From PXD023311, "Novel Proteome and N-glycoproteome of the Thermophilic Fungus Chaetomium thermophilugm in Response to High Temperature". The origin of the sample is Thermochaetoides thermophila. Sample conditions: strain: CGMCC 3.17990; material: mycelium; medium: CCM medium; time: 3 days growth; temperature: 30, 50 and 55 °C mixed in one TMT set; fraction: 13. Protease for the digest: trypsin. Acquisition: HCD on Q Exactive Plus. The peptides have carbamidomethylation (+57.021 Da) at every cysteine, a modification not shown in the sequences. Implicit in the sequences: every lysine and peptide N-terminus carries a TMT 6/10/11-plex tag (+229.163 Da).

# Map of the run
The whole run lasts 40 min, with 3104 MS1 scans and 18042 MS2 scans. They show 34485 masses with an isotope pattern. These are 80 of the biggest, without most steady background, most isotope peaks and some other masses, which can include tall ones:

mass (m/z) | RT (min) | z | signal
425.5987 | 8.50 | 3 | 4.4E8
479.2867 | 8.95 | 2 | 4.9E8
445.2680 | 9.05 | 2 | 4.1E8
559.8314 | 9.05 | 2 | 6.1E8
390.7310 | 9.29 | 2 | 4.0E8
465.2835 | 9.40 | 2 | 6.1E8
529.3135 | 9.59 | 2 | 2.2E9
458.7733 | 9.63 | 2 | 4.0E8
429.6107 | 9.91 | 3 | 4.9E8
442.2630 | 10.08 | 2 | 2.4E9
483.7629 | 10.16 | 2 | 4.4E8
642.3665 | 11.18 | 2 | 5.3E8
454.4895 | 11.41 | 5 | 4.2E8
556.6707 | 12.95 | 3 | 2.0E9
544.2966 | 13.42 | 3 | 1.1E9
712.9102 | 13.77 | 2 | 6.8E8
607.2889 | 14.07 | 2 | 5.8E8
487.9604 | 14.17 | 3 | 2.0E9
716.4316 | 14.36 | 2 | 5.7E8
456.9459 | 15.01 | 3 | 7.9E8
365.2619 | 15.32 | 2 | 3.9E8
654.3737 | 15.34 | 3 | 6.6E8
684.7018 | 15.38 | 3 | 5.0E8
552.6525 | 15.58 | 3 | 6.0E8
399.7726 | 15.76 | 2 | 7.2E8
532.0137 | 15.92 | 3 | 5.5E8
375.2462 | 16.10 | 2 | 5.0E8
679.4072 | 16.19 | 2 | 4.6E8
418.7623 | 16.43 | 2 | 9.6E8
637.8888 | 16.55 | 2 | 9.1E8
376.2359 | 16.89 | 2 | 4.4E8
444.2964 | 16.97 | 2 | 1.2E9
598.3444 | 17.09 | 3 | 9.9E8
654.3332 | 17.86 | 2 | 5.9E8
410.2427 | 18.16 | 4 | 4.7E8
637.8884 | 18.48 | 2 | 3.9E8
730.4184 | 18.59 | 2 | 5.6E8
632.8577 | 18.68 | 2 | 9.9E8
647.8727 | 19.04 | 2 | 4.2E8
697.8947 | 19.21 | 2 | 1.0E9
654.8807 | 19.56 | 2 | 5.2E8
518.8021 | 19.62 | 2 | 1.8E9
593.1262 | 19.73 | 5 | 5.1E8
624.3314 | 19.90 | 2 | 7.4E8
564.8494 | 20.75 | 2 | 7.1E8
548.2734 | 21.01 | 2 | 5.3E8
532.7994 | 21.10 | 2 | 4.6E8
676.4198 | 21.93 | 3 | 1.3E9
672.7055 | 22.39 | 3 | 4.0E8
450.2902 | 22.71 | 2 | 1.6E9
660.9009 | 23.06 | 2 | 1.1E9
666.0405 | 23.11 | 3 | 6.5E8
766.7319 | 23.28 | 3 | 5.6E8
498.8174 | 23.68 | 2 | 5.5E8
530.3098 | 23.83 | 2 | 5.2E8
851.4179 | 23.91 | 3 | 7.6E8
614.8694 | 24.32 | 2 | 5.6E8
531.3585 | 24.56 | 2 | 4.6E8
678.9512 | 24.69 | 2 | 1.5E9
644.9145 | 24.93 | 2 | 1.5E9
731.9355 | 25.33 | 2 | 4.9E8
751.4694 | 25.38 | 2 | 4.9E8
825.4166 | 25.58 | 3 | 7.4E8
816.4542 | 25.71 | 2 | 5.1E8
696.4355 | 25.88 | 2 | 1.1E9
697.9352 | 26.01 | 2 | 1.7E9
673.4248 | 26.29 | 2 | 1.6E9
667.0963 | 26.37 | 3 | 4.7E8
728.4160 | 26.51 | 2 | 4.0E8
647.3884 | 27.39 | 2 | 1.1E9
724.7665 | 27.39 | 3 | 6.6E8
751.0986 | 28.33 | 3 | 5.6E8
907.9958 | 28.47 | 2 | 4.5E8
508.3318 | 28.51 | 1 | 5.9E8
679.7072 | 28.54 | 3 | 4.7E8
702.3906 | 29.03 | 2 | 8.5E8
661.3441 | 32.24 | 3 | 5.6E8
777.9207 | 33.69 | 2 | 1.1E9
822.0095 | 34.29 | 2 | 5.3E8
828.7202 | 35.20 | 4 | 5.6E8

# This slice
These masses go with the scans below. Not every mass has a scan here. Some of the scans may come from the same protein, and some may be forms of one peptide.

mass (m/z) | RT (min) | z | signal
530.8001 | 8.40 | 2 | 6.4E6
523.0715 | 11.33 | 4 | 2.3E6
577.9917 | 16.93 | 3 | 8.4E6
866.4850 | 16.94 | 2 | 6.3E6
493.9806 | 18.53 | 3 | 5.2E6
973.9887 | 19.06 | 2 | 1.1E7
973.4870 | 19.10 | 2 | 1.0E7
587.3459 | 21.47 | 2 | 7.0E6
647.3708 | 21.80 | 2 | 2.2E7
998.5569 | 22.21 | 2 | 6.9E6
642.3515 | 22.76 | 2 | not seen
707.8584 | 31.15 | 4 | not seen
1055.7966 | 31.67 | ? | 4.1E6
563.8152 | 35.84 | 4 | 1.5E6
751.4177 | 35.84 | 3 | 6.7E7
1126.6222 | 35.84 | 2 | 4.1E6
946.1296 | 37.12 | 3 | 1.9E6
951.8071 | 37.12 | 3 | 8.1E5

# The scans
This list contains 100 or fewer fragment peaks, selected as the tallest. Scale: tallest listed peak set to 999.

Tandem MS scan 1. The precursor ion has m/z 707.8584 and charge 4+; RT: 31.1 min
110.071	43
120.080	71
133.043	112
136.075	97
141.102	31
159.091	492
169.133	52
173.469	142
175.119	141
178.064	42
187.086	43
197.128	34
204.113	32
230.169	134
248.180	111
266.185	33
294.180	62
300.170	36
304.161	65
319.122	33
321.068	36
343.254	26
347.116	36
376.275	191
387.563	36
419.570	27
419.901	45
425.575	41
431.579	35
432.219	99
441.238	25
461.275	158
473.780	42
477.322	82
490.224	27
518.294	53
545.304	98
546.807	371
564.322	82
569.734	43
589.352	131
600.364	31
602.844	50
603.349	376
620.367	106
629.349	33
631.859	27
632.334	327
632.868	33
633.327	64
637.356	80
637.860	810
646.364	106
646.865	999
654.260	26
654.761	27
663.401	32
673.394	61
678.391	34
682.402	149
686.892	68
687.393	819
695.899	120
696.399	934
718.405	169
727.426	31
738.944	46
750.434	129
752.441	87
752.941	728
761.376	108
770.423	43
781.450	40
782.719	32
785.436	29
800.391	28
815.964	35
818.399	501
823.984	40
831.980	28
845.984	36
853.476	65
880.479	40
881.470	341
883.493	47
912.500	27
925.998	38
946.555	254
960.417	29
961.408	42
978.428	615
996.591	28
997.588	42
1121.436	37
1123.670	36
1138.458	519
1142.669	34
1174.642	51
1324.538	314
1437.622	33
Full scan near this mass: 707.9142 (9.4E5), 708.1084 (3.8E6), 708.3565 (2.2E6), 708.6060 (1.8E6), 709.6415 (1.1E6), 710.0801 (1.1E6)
Top candidate: no peptide assigned

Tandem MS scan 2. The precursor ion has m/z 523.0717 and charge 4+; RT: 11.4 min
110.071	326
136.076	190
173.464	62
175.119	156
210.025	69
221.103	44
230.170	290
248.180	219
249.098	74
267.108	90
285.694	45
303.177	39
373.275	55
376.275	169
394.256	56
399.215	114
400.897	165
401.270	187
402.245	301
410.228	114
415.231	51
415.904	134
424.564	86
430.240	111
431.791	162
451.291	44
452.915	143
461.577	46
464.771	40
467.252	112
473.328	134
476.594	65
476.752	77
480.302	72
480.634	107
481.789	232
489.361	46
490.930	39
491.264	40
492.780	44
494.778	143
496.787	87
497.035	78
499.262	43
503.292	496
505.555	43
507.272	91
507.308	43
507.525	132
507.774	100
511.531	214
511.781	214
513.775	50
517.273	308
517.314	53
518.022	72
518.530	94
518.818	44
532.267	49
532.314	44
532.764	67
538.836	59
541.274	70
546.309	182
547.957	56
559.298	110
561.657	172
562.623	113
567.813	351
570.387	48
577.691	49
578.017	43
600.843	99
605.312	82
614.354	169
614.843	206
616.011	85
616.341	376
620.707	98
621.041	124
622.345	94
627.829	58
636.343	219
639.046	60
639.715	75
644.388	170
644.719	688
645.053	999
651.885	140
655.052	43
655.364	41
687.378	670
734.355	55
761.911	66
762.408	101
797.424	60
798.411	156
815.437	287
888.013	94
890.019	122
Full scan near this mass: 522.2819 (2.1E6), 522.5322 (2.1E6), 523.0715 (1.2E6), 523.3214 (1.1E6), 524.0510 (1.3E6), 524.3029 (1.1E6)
Top candidate: EAKPEVDKEK
Confidence in the match: doubtful, 35%
Also possible: none in contention
Peak identities: 230.170 is tag ion; 376.275 is y1+; 394.256 is b3++; 431.791 is y3++; 480.302 is y4-H2O++; 507.308 is b5++; 518.818 is precursor-NH3++++; 538.836 is y5++; 577.691 is y9+++; 614.354 is b7++; 651.885 is y7++

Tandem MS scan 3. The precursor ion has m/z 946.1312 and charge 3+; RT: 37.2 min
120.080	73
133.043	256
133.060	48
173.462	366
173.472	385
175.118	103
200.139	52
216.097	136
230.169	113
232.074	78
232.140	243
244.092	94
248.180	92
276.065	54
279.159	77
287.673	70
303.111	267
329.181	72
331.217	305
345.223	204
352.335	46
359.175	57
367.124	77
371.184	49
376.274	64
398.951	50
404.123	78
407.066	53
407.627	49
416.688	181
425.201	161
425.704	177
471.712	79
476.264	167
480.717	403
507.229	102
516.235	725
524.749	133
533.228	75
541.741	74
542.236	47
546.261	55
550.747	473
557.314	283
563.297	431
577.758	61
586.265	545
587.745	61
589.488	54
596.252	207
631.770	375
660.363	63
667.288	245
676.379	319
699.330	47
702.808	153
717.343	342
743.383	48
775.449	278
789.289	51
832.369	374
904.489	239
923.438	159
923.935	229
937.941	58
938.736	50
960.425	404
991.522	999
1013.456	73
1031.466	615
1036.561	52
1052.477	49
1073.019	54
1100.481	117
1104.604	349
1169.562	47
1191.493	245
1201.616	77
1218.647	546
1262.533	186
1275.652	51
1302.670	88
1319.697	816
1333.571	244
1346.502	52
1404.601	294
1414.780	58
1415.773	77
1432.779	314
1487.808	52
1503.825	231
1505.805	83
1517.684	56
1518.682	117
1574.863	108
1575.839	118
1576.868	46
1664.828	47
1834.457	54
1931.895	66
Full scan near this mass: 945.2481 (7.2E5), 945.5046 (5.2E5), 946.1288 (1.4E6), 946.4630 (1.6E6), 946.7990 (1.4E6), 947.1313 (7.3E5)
Top candidate: TPECDQACAAALTNLSEVLSMLGR
Confidence in the match: confident, 99%
Also possible: none in contention
Peak identities: 133.043 is immonium C(cam); 175.118 is y1+; 216.097 is int TN; 230.169 is tag ion; 232.074 is int AC; 232.140 is y2+; 244.092 is int DQ; 276.065 is int CD; 303.111 is int ACA; 329.181 is int LTN; 331.217 is b1+; 345.223 is y3+; 404.123 is int CDQ; 476.264 is y4+; 557.314 is b3+; 563.297 is y5+; 676.379 is y6+; 699.330 is b4-H2O+; 717.343 is b4+; 775.449 is y7+; 832.369 is b5+; 904.489 is y8+; 960.425 is b6+; 991.522 is y9+; 1013.456 is b7-H2O+; 1031.466 is b7+; 1104.604 is y10+; 1191.493 is b8+; 1201.616 is y11-NH3+; 1218.647 is y11+; 1262.533 is b9+; 1302.670 is y12-NH3+; 1319.697 is y12+; 1333.571 is b10+; 1404.601 is b11+; 1414.780 is y13-H2O+; 1415.773 is y13-H2O+ 13C; 1432.779 is y13+; 1503.825 is y14+; 1517.684 is b12+; 1574.863 is y15+

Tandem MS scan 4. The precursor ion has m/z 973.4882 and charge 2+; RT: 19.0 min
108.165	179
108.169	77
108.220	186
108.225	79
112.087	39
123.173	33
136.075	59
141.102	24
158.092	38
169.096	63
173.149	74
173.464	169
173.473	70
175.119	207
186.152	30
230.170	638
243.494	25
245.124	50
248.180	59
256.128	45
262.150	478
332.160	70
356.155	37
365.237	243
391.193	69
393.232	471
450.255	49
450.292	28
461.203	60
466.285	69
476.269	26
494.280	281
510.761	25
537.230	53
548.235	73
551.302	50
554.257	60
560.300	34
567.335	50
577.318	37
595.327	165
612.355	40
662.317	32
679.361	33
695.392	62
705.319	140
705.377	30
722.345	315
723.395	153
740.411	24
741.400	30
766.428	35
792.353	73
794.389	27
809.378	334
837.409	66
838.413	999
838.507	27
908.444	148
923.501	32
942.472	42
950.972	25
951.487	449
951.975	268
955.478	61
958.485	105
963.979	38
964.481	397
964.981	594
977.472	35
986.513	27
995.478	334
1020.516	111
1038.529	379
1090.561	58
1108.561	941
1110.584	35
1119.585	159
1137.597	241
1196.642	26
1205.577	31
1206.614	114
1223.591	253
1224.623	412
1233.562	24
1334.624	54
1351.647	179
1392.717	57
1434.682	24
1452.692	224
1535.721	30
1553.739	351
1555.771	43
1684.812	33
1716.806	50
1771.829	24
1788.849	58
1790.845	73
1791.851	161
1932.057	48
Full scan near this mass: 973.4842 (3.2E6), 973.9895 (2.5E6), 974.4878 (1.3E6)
Top candidate: YTTQDLSVSPAYESR
Confidence in the match: confident, 99%
Also possible: none in contention
Peak identities: 112.087 is immonium R-NH3; 136.075 is immonium Y; 141.102 is int PA-CO; 158.092 is y1-NH3+; 169.096 is int PA; 175.119 is y1+; 230.170 is tag ion; 245.124 is y2-NH3+; 256.128 is int SPA; 262.150 is y2+; 332.160 is int PAY; 365.237 is a1+; 391.193 is y3+; 393.232 is b1+; 461.203 is int PAYE; 466.285 is a2+; 476.269 is b2-H2O+; 494.280 is b2+; 537.230 is y4-NH3+; 548.235 is int PAYES; 554.257 is y4+; 567.335 is a3+; 577.318 is b3-H2O+; 595.327 is b3+; 705.319 is y6-NH3+; 705.377 is b4-H2O+; 722.345 is y6+; 792.353 is y7-NH3+; 809.378 is y7+; 838.413 is b5+; 908.444 is y8+; 964.481 is precursor-H2O++; 964.981 is precursor-NH3++; 977.472 is y9-H2O+; 995.478 is y9+; 1020.516 is b7-H2O+; 1038.529 is b7+; 1108.561 is y10+; 1119.585 is b8-H2O+; 1137.597 is b8+; 1205.577 is y11-H2O+; 1206.614 is b9-H2O+; 1223.591 is y11+; 1224.623 is b9+; 1334.624 is y12-NH3+; 1351.647 is y12+; 1392.717 is b11+; 1434.682 is y13-H2O+; 1452.692 is y13+; 1535.721 is y14-H2O+; 1553.739 is y14+; 1555.771 is b12+; 1684.812 is b13+

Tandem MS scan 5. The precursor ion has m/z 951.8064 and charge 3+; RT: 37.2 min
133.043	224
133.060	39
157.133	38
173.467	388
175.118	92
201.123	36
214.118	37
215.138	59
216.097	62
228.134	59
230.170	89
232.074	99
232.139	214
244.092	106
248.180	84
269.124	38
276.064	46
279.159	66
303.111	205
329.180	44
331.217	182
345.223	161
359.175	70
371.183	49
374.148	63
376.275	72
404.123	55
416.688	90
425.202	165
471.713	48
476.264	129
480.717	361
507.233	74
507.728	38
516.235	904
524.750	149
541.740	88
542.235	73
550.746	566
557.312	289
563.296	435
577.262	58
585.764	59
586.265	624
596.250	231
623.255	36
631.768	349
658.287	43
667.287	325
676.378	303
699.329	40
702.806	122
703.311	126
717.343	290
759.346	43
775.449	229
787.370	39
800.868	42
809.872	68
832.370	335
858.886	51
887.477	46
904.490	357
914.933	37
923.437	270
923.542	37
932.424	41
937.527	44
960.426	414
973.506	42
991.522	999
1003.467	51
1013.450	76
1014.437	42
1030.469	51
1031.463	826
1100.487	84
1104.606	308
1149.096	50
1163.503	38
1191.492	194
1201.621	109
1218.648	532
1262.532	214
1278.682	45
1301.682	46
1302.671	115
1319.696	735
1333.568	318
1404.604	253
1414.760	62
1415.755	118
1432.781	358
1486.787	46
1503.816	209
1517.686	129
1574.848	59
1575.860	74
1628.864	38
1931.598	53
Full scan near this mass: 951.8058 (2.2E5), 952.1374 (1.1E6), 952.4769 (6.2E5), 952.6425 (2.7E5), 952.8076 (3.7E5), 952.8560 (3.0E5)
Top candidate: TPECDQACAAALTNLSEVLSM[Oxidation]LGR selected as M+1
Confidence in the match: fairly confident, 90%
Also possible: none in contention
Peak identities: 133.043 is immonium C(cam); 175.118 is y1+; 214.118 is int AAA; 230.170 is tag ion; 232.139 is y2+; 303.111 is int ACA; 329.180 is int LTN; 331.217 is b1+; 345.223 is y3+; 374.148 is int ACAA; 404.123 is int CDQ; 557.312 is b3+; 699.329 is b4-H2O+; 717.343 is b4+; 832.370 is b5+; 960.426 is b6+; 1003.467 is a7+; 1013.450 is b7-H2O+; 1014.437 is b7-NH3+; 1031.463 is b7+; 1163.503 is a8+; 1191.492 is b8+; 1262.532 is b9+; 1333.568 is b10+; 1404.604 is b11+; 1517.686 is b12+

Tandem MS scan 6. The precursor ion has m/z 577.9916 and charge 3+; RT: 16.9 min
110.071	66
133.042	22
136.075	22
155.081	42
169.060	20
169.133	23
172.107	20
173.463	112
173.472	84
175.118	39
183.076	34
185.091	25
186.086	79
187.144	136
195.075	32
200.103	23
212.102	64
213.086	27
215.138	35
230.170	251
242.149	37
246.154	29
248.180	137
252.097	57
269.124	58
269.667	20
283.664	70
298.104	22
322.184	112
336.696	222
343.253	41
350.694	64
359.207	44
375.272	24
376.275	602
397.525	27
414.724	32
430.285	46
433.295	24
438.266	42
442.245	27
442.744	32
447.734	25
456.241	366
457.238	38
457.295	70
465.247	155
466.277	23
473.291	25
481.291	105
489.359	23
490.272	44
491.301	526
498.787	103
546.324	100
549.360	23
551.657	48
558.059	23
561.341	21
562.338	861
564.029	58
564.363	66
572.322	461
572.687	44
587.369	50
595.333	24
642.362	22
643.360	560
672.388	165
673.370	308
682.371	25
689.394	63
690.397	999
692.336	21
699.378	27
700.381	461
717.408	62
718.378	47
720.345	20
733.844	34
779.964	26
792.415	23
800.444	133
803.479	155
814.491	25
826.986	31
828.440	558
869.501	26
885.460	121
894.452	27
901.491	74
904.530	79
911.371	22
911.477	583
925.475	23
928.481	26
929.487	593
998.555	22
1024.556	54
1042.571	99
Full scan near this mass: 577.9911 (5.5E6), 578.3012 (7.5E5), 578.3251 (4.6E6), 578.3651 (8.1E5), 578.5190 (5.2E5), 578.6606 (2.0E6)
Top candidate: LNDAGQTIQADK
Confidence in the match: confident, 99%
Also possible: none in contention
Peak identities: 172.107 is int QA-CO; 186.086 is int GQ; 187.144 is int TI-CO; 200.103 is int QA; 215.138 is int TI; 230.170 is tag ion; 242.149 is int IQ; 246.154 is y2++; 336.696 is y4-H2O++; 343.253 is b1+; 376.275 is y1+; 457.295 is b2+; 473.291 is y2-H2O+; 491.301 is y2+; 562.338 is y3+; 572.322 is b3+; 643.360 is b4+; 672.388 is y4-H2O+; 673.370 is y4-NH3+; 682.371 is b5-H2O+; 690.397 is y4+; 700.381 is b5+; 800.444 is a6+; 803.479 is y5+; 828.440 is b6+; 901.491 is a7+; 904.530 is y6+; 911.477 is b7-H2O+; 929.487 is b7+; 1024.556 is b8-H2O+; 1042.571 is b8+

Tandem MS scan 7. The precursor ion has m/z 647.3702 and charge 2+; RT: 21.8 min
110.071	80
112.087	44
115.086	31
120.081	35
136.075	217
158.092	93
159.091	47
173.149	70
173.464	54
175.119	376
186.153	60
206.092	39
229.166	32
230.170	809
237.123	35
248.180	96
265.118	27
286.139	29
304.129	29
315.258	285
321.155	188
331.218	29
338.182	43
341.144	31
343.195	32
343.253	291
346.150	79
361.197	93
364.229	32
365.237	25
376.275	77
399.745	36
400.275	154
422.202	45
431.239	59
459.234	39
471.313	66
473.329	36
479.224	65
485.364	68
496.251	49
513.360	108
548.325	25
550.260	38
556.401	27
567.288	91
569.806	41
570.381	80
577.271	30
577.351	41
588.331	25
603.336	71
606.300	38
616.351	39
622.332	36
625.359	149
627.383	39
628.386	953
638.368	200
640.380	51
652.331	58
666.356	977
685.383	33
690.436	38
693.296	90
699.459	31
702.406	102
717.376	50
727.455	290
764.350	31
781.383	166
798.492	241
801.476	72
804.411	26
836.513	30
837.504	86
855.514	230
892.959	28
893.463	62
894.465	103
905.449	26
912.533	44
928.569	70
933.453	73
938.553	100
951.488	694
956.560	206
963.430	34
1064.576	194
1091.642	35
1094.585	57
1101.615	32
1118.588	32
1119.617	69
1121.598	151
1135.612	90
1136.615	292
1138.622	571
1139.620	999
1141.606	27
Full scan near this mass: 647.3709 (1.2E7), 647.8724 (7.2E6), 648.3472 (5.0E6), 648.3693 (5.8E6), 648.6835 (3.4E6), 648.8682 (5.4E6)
Top candidate: IGIDVAGTYR
Confidence in the match: confident, 99%
Also possible: none in contention
Peak identities: 112.087 is immonium R-NH3; 136.075 is immonium Y; 158.092 is y1-NH3+; 175.119 is y1+; 230.170 is tag ion; 237.123 is int TY-CO; 265.118 is int TY; 286.139 is int GID; 315.258 is a1+; 321.155 is y2-NH3+; 338.182 is y2+; 343.253 is b1+; 400.275 is b2+; 422.202 is y3-NH3+; 479.224 is y4-NH3+; 485.364 is a3+; 496.251 is y4+; 513.360 is b3+; 550.260 is y5-NH3+; 567.288 is y5+; 628.386 is b4+; 638.368 is precursor-H2O++; 666.356 is y6+; 699.459 is a5+; 727.455 is b5+; 764.350 is y7-NH3+; 781.383 is y7+; 798.492 is b6+; 837.504 is b7-H2O+; 855.514 is b7+; 894.465 is y8+; 928.569 is a8+; 938.553 is b8-H2O+; 951.488 is y9+; 956.560 is b8+; 1101.615 is b9-H2O+; 1119.617 is b9+

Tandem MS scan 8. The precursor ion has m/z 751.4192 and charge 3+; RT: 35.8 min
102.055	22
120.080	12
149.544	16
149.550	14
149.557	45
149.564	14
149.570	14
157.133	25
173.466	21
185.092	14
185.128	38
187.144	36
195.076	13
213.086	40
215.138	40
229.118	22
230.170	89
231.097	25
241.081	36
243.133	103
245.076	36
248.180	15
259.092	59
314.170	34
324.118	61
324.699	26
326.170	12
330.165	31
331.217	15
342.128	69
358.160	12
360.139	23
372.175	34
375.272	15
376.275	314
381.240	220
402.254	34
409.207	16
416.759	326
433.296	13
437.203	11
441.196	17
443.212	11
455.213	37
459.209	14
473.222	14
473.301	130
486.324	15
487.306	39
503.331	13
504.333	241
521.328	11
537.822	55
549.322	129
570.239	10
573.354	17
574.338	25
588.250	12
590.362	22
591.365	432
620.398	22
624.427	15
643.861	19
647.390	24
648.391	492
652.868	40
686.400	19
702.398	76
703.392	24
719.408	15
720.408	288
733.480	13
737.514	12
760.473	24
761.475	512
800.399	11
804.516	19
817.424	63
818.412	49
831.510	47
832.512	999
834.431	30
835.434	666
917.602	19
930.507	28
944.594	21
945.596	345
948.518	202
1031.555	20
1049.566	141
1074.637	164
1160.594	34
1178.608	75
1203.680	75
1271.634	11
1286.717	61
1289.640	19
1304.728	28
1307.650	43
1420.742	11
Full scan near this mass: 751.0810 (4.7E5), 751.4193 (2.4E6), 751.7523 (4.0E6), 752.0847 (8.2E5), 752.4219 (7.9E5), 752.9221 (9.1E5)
Top candidate: TAFVLALEETLDESQK
Confidence in the match: confident, 99%
Also possible: none in contention
Peak identities: 102.055 is immonium E; 120.080 is immonium F; 157.133 is int LA-CO; 185.128 is int LA; 187.144 is int TL-CO; 213.086 is int ET-H2O; 215.138 is int TL; 229.118 is int LD; 230.170 is tag ion; 231.097 is int ET; 241.081 is int EE-H2O; 243.133 is int LE; 245.076 is int DE; 259.092 is int EE; 314.170 is int ALE; 330.165 is int TLD; 331.217 is b1+; 342.128 is int EET-H2O; 358.160 is int LDE; 360.139 is int EET; 372.175 is int LEE; 376.275 is y1+; 402.254 is b2+; 443.212 is int ALEE; 459.209 is int ETLD; 473.222 is int LEET; 486.324 is y2-H2O+; 487.306 is y2-NH3+; 504.333 is y2+; 521.328 is a3+; 549.322 is b3+; 573.354 is y3-H2O+; 574.338 is y3-NH3+; 591.365 is y3+; 620.398 is a4+; 648.391 is b4+; 702.398 is y4-H2O+; 720.408 is y4+; 733.480 is a5+; 761.475 is b5+; 804.516 is a6+; 817.424 is y5-H2O+; 818.412 is y5-NH3+; 832.512 is b6+; 835.434 is y5+; 917.602 is a7+; 930.507 is y6-H2O+; 945.596 is b7+; 948.518 is y6+; 1031.555 is y7-H2O+; 1049.566 is y7+; 1074.637 is b8+; 1160.594 is y8-H2O+; 1178.608 is y8+; 1203.680 is b9+; 1286.717 is b10-H2O+; 1289.640 is y9-H2O+; 1304.728 is b10+; 1307.650 is y9+; 1420.742 is y10+

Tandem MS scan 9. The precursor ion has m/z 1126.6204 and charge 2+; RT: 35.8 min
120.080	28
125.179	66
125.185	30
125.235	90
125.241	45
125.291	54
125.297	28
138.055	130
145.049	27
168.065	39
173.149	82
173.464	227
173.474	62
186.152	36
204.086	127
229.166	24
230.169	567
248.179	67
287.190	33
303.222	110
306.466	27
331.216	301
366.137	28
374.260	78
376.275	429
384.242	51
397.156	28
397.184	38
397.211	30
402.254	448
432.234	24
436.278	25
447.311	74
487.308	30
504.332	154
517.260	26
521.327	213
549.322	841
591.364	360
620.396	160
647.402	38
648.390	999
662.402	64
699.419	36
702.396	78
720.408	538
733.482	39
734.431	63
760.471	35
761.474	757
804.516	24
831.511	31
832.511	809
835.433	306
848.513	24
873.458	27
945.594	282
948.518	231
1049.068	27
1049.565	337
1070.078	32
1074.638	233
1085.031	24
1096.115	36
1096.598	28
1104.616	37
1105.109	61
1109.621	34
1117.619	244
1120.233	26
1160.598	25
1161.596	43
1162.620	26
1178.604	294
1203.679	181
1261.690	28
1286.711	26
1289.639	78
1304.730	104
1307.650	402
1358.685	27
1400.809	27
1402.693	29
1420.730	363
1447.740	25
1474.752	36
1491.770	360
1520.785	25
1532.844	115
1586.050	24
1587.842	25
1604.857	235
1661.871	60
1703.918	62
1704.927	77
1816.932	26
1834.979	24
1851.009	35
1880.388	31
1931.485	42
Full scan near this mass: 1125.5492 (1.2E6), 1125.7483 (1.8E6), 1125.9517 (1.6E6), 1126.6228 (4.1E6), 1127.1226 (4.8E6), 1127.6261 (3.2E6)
Same neutral mass as scan 8, in a different charge state and at about the same time. Shared peaks include that scan's y3+, y4+, y5+, y6+, y7+, y8+, y9+ and y10+.
Top candidate: TAFVLALEETLDESQK
Confidence in the match: confident, 99%
Also possible: none in contention
Peak identities: 120.080 is immonium F; 230.169 is tag ion; 303.222 is a1+; 331.216 is b1+; 374.260 is a2+; 376.275 is y1+; 384.242 is b2-H2O+; 402.254 is b2+; 487.308 is y2-NH3+; 504.332 is y2+; 521.327 is a3+; 549.322 is b3+; 591.364 is y3+; 620.396 is a4+; 648.390 is b4+; 702.396 is y4-H2O+; 720.408 is y4+; 733.482 is a5+; 761.474 is b5+; 804.516 is a6+; 832.511 is b6+; 835.433 is y5+; 945.594 is b7+; 948.518 is y6+; 1049.565 is y7+; 1074.638 is b8+; 1117.619 is precursor-H2O++; 1160.598 is y8-H2O+; 1178.604 is y8+; 1203.679 is b9+; 1286.711 is b10-H2O+; 1289.639 is y9-H2O+; 1304.730 is b10+; 1307.650 is y9+; 1420.730 is y10+; 1474.752 is y11-NH3+; 1491.770 is y11+; 1532.844 is b12+; 1587.842 is y12-NH3+; 1604.857 is y12+; 1661.871 is b13+; 1703.918 is y13+; 1704.927 is y13+ 13C

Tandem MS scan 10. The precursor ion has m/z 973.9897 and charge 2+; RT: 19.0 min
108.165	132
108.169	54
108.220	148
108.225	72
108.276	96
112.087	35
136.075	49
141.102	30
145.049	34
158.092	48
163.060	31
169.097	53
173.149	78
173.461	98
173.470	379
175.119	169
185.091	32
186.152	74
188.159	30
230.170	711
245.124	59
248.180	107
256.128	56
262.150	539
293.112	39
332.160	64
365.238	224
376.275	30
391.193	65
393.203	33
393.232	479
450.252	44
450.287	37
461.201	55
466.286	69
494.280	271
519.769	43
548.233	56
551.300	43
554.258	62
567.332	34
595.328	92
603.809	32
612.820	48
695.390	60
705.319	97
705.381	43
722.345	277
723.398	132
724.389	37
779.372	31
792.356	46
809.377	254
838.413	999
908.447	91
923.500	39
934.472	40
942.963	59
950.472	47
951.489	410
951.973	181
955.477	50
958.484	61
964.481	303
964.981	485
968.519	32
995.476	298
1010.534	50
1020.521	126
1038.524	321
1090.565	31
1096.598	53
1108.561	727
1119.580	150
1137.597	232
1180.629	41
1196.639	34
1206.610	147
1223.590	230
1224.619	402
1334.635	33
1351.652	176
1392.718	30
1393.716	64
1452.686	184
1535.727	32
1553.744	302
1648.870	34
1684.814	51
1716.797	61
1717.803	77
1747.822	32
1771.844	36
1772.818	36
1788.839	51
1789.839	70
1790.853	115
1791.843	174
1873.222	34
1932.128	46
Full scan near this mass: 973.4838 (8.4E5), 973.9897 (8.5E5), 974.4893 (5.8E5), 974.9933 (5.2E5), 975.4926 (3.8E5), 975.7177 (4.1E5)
Top candidate: YTTQDLSVSPAYESR selected as M+1
Confidence in the match: confident, 99%
Also possible: none in contention
Peak identities: 112.087 is immonium R-NH3; 136.075 is immonium Y; 141.102 is int PA-CO; 158.092 is y1-NH3+; 169.097 is int PA; 175.119 is y1+; 185.091 is int SP; 230.170 is tag ion; 245.124 is y2-NH3+; 256.128 is int SPA; 262.150 is y2+; 293.112 is int YE; 332.160 is int PAY; 365.238 is a1+; 391.193 is y3+; 393.232 is b1+; 461.201 is int PAYE; 466.286 is a2+; 494.280 is b2+; 548.233 is int PAYES; 554.258 is y4+; 567.332 is a3+; 595.328 is b3+; 705.319 is y6-NH3+; 705.381 is b4-H2O+; 722.345 is y6+; 792.356 is y7-NH3+; 809.377 is y7+; 838.413 is b5+; 908.447 is y8+; 923.500 is a6+; 934.472 is b6-NH3+; 951.489 is b6+; 964.481 is precursor-H2O++; 964.981 is precursor-NH3++; 995.476 is y9+; 1010.534 is a7+; 1020.521 is b7-H2O+; 1038.524 is b7+; 1108.561 is y10+; 1119.580 is b8-H2O+; 1137.597 is b8+; 1196.639 is a9+; 1206.610 is b9-H2O+; 1223.590 is y11+; 1224.619 is b9+; 1351.652 is y12+; 1392.718 is b11+; 1393.716 is b11+ 13C; 1452.686 is y13+; 1535.727 is y14-H2O+; 1553.744 is y14+; 1684.814 is b13+; 1771.844 is b14+

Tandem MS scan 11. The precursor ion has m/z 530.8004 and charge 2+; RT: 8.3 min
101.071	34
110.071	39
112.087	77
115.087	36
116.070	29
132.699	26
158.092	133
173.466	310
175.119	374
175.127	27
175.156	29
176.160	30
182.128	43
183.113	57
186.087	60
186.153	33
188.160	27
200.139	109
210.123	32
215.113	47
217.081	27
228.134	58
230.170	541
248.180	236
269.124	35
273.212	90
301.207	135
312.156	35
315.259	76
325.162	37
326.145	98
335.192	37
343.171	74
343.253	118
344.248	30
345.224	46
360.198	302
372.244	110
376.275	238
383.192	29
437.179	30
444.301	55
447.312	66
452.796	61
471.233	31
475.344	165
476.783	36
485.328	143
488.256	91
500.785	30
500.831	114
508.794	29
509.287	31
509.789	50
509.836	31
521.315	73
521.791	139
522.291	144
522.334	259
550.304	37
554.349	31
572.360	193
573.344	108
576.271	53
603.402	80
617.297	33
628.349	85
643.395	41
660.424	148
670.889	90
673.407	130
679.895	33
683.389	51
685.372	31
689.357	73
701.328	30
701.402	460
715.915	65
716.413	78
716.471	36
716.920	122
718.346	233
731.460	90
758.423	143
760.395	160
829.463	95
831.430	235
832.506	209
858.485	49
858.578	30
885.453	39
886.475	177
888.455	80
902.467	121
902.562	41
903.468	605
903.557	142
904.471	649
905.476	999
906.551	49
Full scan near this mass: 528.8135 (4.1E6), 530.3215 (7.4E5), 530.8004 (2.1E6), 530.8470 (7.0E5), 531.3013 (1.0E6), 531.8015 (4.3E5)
Top candidate: no confident match

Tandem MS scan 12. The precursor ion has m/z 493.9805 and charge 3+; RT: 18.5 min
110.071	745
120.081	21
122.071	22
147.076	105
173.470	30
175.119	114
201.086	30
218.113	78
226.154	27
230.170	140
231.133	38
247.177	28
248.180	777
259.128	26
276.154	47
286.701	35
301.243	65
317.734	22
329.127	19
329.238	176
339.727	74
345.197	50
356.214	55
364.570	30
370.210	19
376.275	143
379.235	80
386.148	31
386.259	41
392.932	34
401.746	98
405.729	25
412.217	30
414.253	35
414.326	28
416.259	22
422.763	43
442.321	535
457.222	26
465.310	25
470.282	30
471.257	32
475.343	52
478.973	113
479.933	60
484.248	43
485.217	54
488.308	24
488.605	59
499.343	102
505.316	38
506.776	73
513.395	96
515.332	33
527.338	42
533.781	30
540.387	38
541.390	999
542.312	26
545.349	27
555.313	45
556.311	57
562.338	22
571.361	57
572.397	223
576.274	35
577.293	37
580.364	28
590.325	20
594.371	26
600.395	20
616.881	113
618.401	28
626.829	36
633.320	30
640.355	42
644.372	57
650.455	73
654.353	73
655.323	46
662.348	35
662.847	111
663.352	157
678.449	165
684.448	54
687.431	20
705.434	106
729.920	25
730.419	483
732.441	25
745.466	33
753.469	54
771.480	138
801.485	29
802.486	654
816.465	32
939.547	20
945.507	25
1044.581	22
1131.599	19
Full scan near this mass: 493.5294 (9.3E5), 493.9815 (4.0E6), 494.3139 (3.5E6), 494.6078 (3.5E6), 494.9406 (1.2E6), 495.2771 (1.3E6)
Top candidate: VLELSHPVK
Confidence in the match: fairly confident, 95%
Also possible: none in contention
Peak identities: 110.071 is immonium H; 230.170 is tag ion; 286.701 is y3++; 301.243 is a1+; 329.238 is b1+; 356.214 is int LEL; 376.275 is y1+; 414.326 is a2+; 442.321 is b2+; 475.343 is y2+; 488.308 is precursor-NH3+++; 571.361 is b3+; 572.397 is y3+; 684.448 is b4+; 753.469 is b5-H2O+; 771.480 is b5+

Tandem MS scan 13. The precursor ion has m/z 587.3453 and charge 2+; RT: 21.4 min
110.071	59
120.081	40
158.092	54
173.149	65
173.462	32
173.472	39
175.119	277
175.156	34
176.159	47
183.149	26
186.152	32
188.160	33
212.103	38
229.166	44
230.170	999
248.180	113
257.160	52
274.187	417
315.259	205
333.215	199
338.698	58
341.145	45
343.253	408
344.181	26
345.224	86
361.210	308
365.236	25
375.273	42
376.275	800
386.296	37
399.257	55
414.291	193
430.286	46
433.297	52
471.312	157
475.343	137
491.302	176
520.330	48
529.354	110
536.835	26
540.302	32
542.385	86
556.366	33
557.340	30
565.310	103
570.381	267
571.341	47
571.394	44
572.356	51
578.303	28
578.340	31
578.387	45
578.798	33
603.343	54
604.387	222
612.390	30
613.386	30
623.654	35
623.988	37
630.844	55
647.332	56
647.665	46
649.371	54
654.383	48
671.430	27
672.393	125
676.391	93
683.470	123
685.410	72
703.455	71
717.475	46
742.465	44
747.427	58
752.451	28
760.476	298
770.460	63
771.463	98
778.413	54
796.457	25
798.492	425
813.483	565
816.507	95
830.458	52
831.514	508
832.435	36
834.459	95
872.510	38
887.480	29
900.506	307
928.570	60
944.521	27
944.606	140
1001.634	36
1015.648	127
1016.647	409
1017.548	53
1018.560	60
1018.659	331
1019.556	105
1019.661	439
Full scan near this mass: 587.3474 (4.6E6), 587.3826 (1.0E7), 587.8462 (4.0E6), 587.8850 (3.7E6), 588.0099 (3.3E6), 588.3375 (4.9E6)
Top candidate: MPITVEVR
Confidence in the match: confident, 99%
Also possible: none in contention
Peak identities: 158.092 is y1-NH3+; 175.119 is y1+; 230.170 is tag ion; 257.160 is y2-NH3+; 274.187 is y2+; 333.215 is a1+; 361.210 is b1+; 540.302 is int PITVE; 571.341 is b3+; 578.340 is precursor-H2O++; 603.343 is y5+; 654.383 is b4-H2O+; 672.393 is b4+; 771.463 is b5+; 796.457 is y7-NH3+; 813.483 is y7+; 872.510 is a6+; 900.506 is b6+
Likely co-fragmented peptide: LAGVIDK [z=2] - 376.275 is y1+; 414.291 is b2+; 471.312 is b3+; 491.302 is y2+; 570.381 is b4+; 604.387 is y3+; 703.455 is y4+; 760.476 is y5+; 798.492 is b6+; 831.514 is y6+

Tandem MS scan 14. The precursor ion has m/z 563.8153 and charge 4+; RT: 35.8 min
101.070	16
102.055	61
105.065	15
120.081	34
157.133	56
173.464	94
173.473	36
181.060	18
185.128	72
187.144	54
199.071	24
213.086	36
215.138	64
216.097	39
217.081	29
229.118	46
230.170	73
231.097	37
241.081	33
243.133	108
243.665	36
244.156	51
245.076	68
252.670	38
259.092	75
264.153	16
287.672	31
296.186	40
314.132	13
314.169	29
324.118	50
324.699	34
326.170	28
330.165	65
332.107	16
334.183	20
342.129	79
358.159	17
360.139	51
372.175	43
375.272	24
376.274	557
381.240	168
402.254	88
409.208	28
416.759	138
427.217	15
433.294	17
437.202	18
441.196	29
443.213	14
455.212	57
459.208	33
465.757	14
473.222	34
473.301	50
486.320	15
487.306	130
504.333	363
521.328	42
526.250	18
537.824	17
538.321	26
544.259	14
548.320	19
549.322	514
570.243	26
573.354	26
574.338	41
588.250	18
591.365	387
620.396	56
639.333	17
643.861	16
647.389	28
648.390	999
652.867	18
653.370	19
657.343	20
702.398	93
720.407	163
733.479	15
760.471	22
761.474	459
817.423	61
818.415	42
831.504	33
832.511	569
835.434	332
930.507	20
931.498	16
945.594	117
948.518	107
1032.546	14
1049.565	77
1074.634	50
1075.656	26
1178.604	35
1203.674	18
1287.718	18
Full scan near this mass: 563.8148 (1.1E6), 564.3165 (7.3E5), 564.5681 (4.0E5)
Same neutral mass as scan 8, at another charge and at about the same time. The peaks in common include that scan's y1+, y2+, y3+, y4+, y5+, y6+, y7+ and y8+.
Top candidate: TAFVLALEETLDESQK
Confidence in the match: confident, 99%
Also possible: none in contention
Peak identities: 101.070 is immonium Q; 102.055 is immonium E; 120.081 is immonium F; 157.133 is int LA-CO; 185.128 is int LA; 187.144 is int TL-CO; 199.071 is int ES-H2O; 213.086 is int ET-H2O; 215.138 is int TL; 216.097 is int SQ; 217.081 is int ES; 229.118 is int LD; 230.170 is tag ion; 231.097 is int ET; 241.081 is int EE-H2O; 243.133 is int LE; 244.156 is y2-NH3++; 245.076 is int DE; 252.670 is y2++; 259.092 is int EE; 287.672 is y3-NH3++; 296.186 is y3++; 314.169 is int ALE; 330.165 is int TLD; 332.107 is int DES; 342.129 is int EET-H2O; 358.159 is int LDE; 360.139 is int EET; 372.175 is int LEE; 376.274 is y1+; 402.254 is b2+; 443.213 is int ALEE; 459.208 is int ETLD; 465.757 is y6-H2O++; 473.222 is int LEET; 486.320 is y2-H2O+; 487.306 is y2-NH3+; 504.333 is y2+; 521.328 is a3+; 549.322 is b3+; 573.354 is y3-H2O+; 574.338 is y3-NH3+; 591.365 is y3+; 620.396 is a4+; 648.390 is b4+; 702.398 is y4-H2O+; 720.407 is y4+; 733.479 is a5+; 761.474 is b5+; 817.423 is y5-H2O+; 818.415 is y5-NH3+; 832.511 is b6+; 835.434 is y5+; 930.507 is y6-H2O+; 931.498 is y6-NH3+; 945.594 is b7+; 948.518 is y6+; 1032.546 is y7-NH3+; 1049.565 is y7+; 1074.634 is b8+; 1178.604 is y8+; 1203.674 is b9+

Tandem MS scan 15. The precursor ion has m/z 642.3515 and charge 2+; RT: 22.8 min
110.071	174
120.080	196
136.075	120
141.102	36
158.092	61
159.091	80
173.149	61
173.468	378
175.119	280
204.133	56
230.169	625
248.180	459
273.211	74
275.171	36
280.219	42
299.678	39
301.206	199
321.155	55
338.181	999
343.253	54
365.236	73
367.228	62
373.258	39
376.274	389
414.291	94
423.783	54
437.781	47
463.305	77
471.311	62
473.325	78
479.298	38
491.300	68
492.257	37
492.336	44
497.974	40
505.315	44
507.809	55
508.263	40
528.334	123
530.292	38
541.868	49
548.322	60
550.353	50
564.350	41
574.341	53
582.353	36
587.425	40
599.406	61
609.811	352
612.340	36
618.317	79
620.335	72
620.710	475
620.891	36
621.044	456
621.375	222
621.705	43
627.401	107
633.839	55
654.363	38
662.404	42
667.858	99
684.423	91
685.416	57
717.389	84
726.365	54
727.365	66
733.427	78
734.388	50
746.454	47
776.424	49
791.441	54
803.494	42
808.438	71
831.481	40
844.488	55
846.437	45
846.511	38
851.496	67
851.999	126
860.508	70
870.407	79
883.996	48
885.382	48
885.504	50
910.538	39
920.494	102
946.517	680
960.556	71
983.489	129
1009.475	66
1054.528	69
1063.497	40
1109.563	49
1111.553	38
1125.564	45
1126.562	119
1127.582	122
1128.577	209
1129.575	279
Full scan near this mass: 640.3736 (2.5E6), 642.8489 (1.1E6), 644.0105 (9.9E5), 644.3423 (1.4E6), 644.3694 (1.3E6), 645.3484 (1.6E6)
Top candidate: ALGGVGFDYR
Confidence in the match: confident, 99%
Also possible: none in contention
Peak identities: 120.080 is immonium F; 136.075 is immonium Y; 158.092 is y1-NH3+; 175.119 is y1+; 230.169 is tag ion; 273.211 is a1+; 301.206 is b1+; 321.155 is y2-NH3+; 338.181 is y2+; 414.291 is b2+; 471.311 is b3+; 528.334 is b4+; 599.406 is a5+; 627.401 is b5+; 633.839 is precursor-NH3++; 684.423 is b6+; 870.407 is y8+; 946.517 is b8+; 983.489 is y9+

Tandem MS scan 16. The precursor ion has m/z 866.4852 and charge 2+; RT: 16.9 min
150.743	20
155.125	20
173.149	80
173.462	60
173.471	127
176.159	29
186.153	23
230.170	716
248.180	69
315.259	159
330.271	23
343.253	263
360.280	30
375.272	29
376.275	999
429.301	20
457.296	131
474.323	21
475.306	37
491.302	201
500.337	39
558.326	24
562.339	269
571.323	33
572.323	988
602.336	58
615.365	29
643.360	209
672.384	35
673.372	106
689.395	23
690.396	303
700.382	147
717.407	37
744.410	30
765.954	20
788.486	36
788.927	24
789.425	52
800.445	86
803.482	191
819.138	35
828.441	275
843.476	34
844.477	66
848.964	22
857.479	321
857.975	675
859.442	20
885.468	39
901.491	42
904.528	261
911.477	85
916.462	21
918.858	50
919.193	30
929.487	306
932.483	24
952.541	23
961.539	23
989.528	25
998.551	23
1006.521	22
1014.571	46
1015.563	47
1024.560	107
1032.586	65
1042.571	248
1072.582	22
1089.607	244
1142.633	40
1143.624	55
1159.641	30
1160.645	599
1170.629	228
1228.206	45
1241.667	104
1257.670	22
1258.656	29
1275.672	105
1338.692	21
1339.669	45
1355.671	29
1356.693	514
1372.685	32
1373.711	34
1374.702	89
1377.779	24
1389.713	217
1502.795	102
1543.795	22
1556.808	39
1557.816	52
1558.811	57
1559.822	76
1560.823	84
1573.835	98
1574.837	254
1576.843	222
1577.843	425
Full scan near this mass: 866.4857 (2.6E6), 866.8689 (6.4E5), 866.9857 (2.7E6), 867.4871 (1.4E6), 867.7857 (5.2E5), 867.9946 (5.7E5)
The same neutral mass as scan 6, at another charge and at about the same time. Shared peaks include that scan's b7+, b8+, y1+, y2+, y3+, y4+, y5+ and y6+.
Top candidate: LNDAGQTIQADK
Confidence in the match: confident, 99%
Also possible: none in contention
Peak identities: 230.170 is tag ion; 315.259 is a1+; 343.253 is b1+; 376.275 is y1+; 429.301 is a2+; 457.296 is b2+; 491.302 is y2+; 562.339 is y3+; 572.323 is b3+; 615.365 is a4+; 643.360 is b4+; 672.384 is y4-H2O+; 673.372 is y4-NH3+; 690.396 is y4+; 700.382 is b5+; 800.445 is a6+; 803.482 is y5+; 828.441 is b6+; 857.479 is precursor-H2O++; 857.975 is precursor-NH3++; 901.491 is a7+; 904.528 is y6+; 911.477 is b7-H2O+; 929.487 is b7+; 1014.571 is y7-H2O+; 1015.563 is y7-NH3+; 1024.560 is b8-H2O+; 1032.586 is y7+; 1042.571 is b8+; 1072.582 is y8-NH3+; 1089.607 is y8+; 1142.633 is y9-H2O+; 1143.624 is y9-NH3+; 1160.645 is y9+; 1170.629 is b9+; 1241.667 is b10+; 1257.670 is y10-H2O+; 1258.656 is y10-NH3+; 1275.672 is y10+; 1338.692 is b11-H2O+; 1339.669 is b11-NH3+; 1356.693 is b11+; 1372.685 is y11-NH3+; 1389.713 is y11+

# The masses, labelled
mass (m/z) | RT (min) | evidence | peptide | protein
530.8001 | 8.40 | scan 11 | unknown | -
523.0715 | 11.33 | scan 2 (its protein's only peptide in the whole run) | EAKPEVDKEK (only a guess) | Uncharacterized protein (G0SBI6), if the peptide is right (rests on one peptide)
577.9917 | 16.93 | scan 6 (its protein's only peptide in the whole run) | LNDAGQTIQADK | Transcription initiation factor IIA subunit 2 (G0S6E2) (rests on one peptide)
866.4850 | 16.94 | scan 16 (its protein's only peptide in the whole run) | LNDAGQTIQADK | Transcription initiation factor IIA subunit 2 (G0S6E2) (rests on one peptide)
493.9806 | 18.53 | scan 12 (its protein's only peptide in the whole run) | VLELSHPVK | RNA exonuclease 4 (G0S3X7) (rests on one peptide)
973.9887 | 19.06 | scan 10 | YTTQDLSVSPAYESR selected as M+1 | 1,4-alpha-glucan-branching enzyme (G0RYC8)
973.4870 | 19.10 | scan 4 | YTTQDLSVSPAYESR | 1,4-alpha-glucan-branching enzyme (G0RYC8)
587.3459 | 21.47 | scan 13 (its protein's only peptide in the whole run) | MPITVEVR | PhoD-like phosphatase metallophosphatase domain-containing protein (G0SF85) (rests on one peptide)
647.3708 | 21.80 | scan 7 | IGIDVAGTYR | 1,4-alpha-glucan-branching enzyme (G0RYC8)
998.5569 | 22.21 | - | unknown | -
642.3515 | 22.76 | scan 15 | ALGGVGFDYR | 1,4-alpha-glucan-branching enzyme (G0RYC8)
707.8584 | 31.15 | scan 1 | unknown | -
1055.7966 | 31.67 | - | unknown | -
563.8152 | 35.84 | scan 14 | TAFVLALEETLDESQK | 1,4-alpha-glucan-branching enzyme (G0RYC8)
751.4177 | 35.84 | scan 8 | TAFVLALEETLDESQK | 1,4-alpha-glucan-branching enzyme (G0RYC8)
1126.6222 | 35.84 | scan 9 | TAFVLALEETLDESQK | 1,4-alpha-glucan-branching enzyme (G0RYC8)
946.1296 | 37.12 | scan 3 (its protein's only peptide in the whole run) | TPECDQACAAALTNLSEVLSMLGR | Uncharacterized protein (G0SDK2) (rests on one peptide)
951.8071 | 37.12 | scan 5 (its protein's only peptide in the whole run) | TPECDQACAAALTNLSEVLSM[Oxidation]LGR selected as M+1 | Uncharacterized protein (G0SDK2) (rests on one peptide)

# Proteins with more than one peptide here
- Scans 4, 7, 8, 9, 10, 14 and 15: 4 peptides of 1,4-alpha-glucan-branching enzyme (CTHT_0006230, G0RYC8, Chaetomium thermophilum). These scans cover residues 170-184, 435-444, 648-657 and 701-716 of its 716 residues.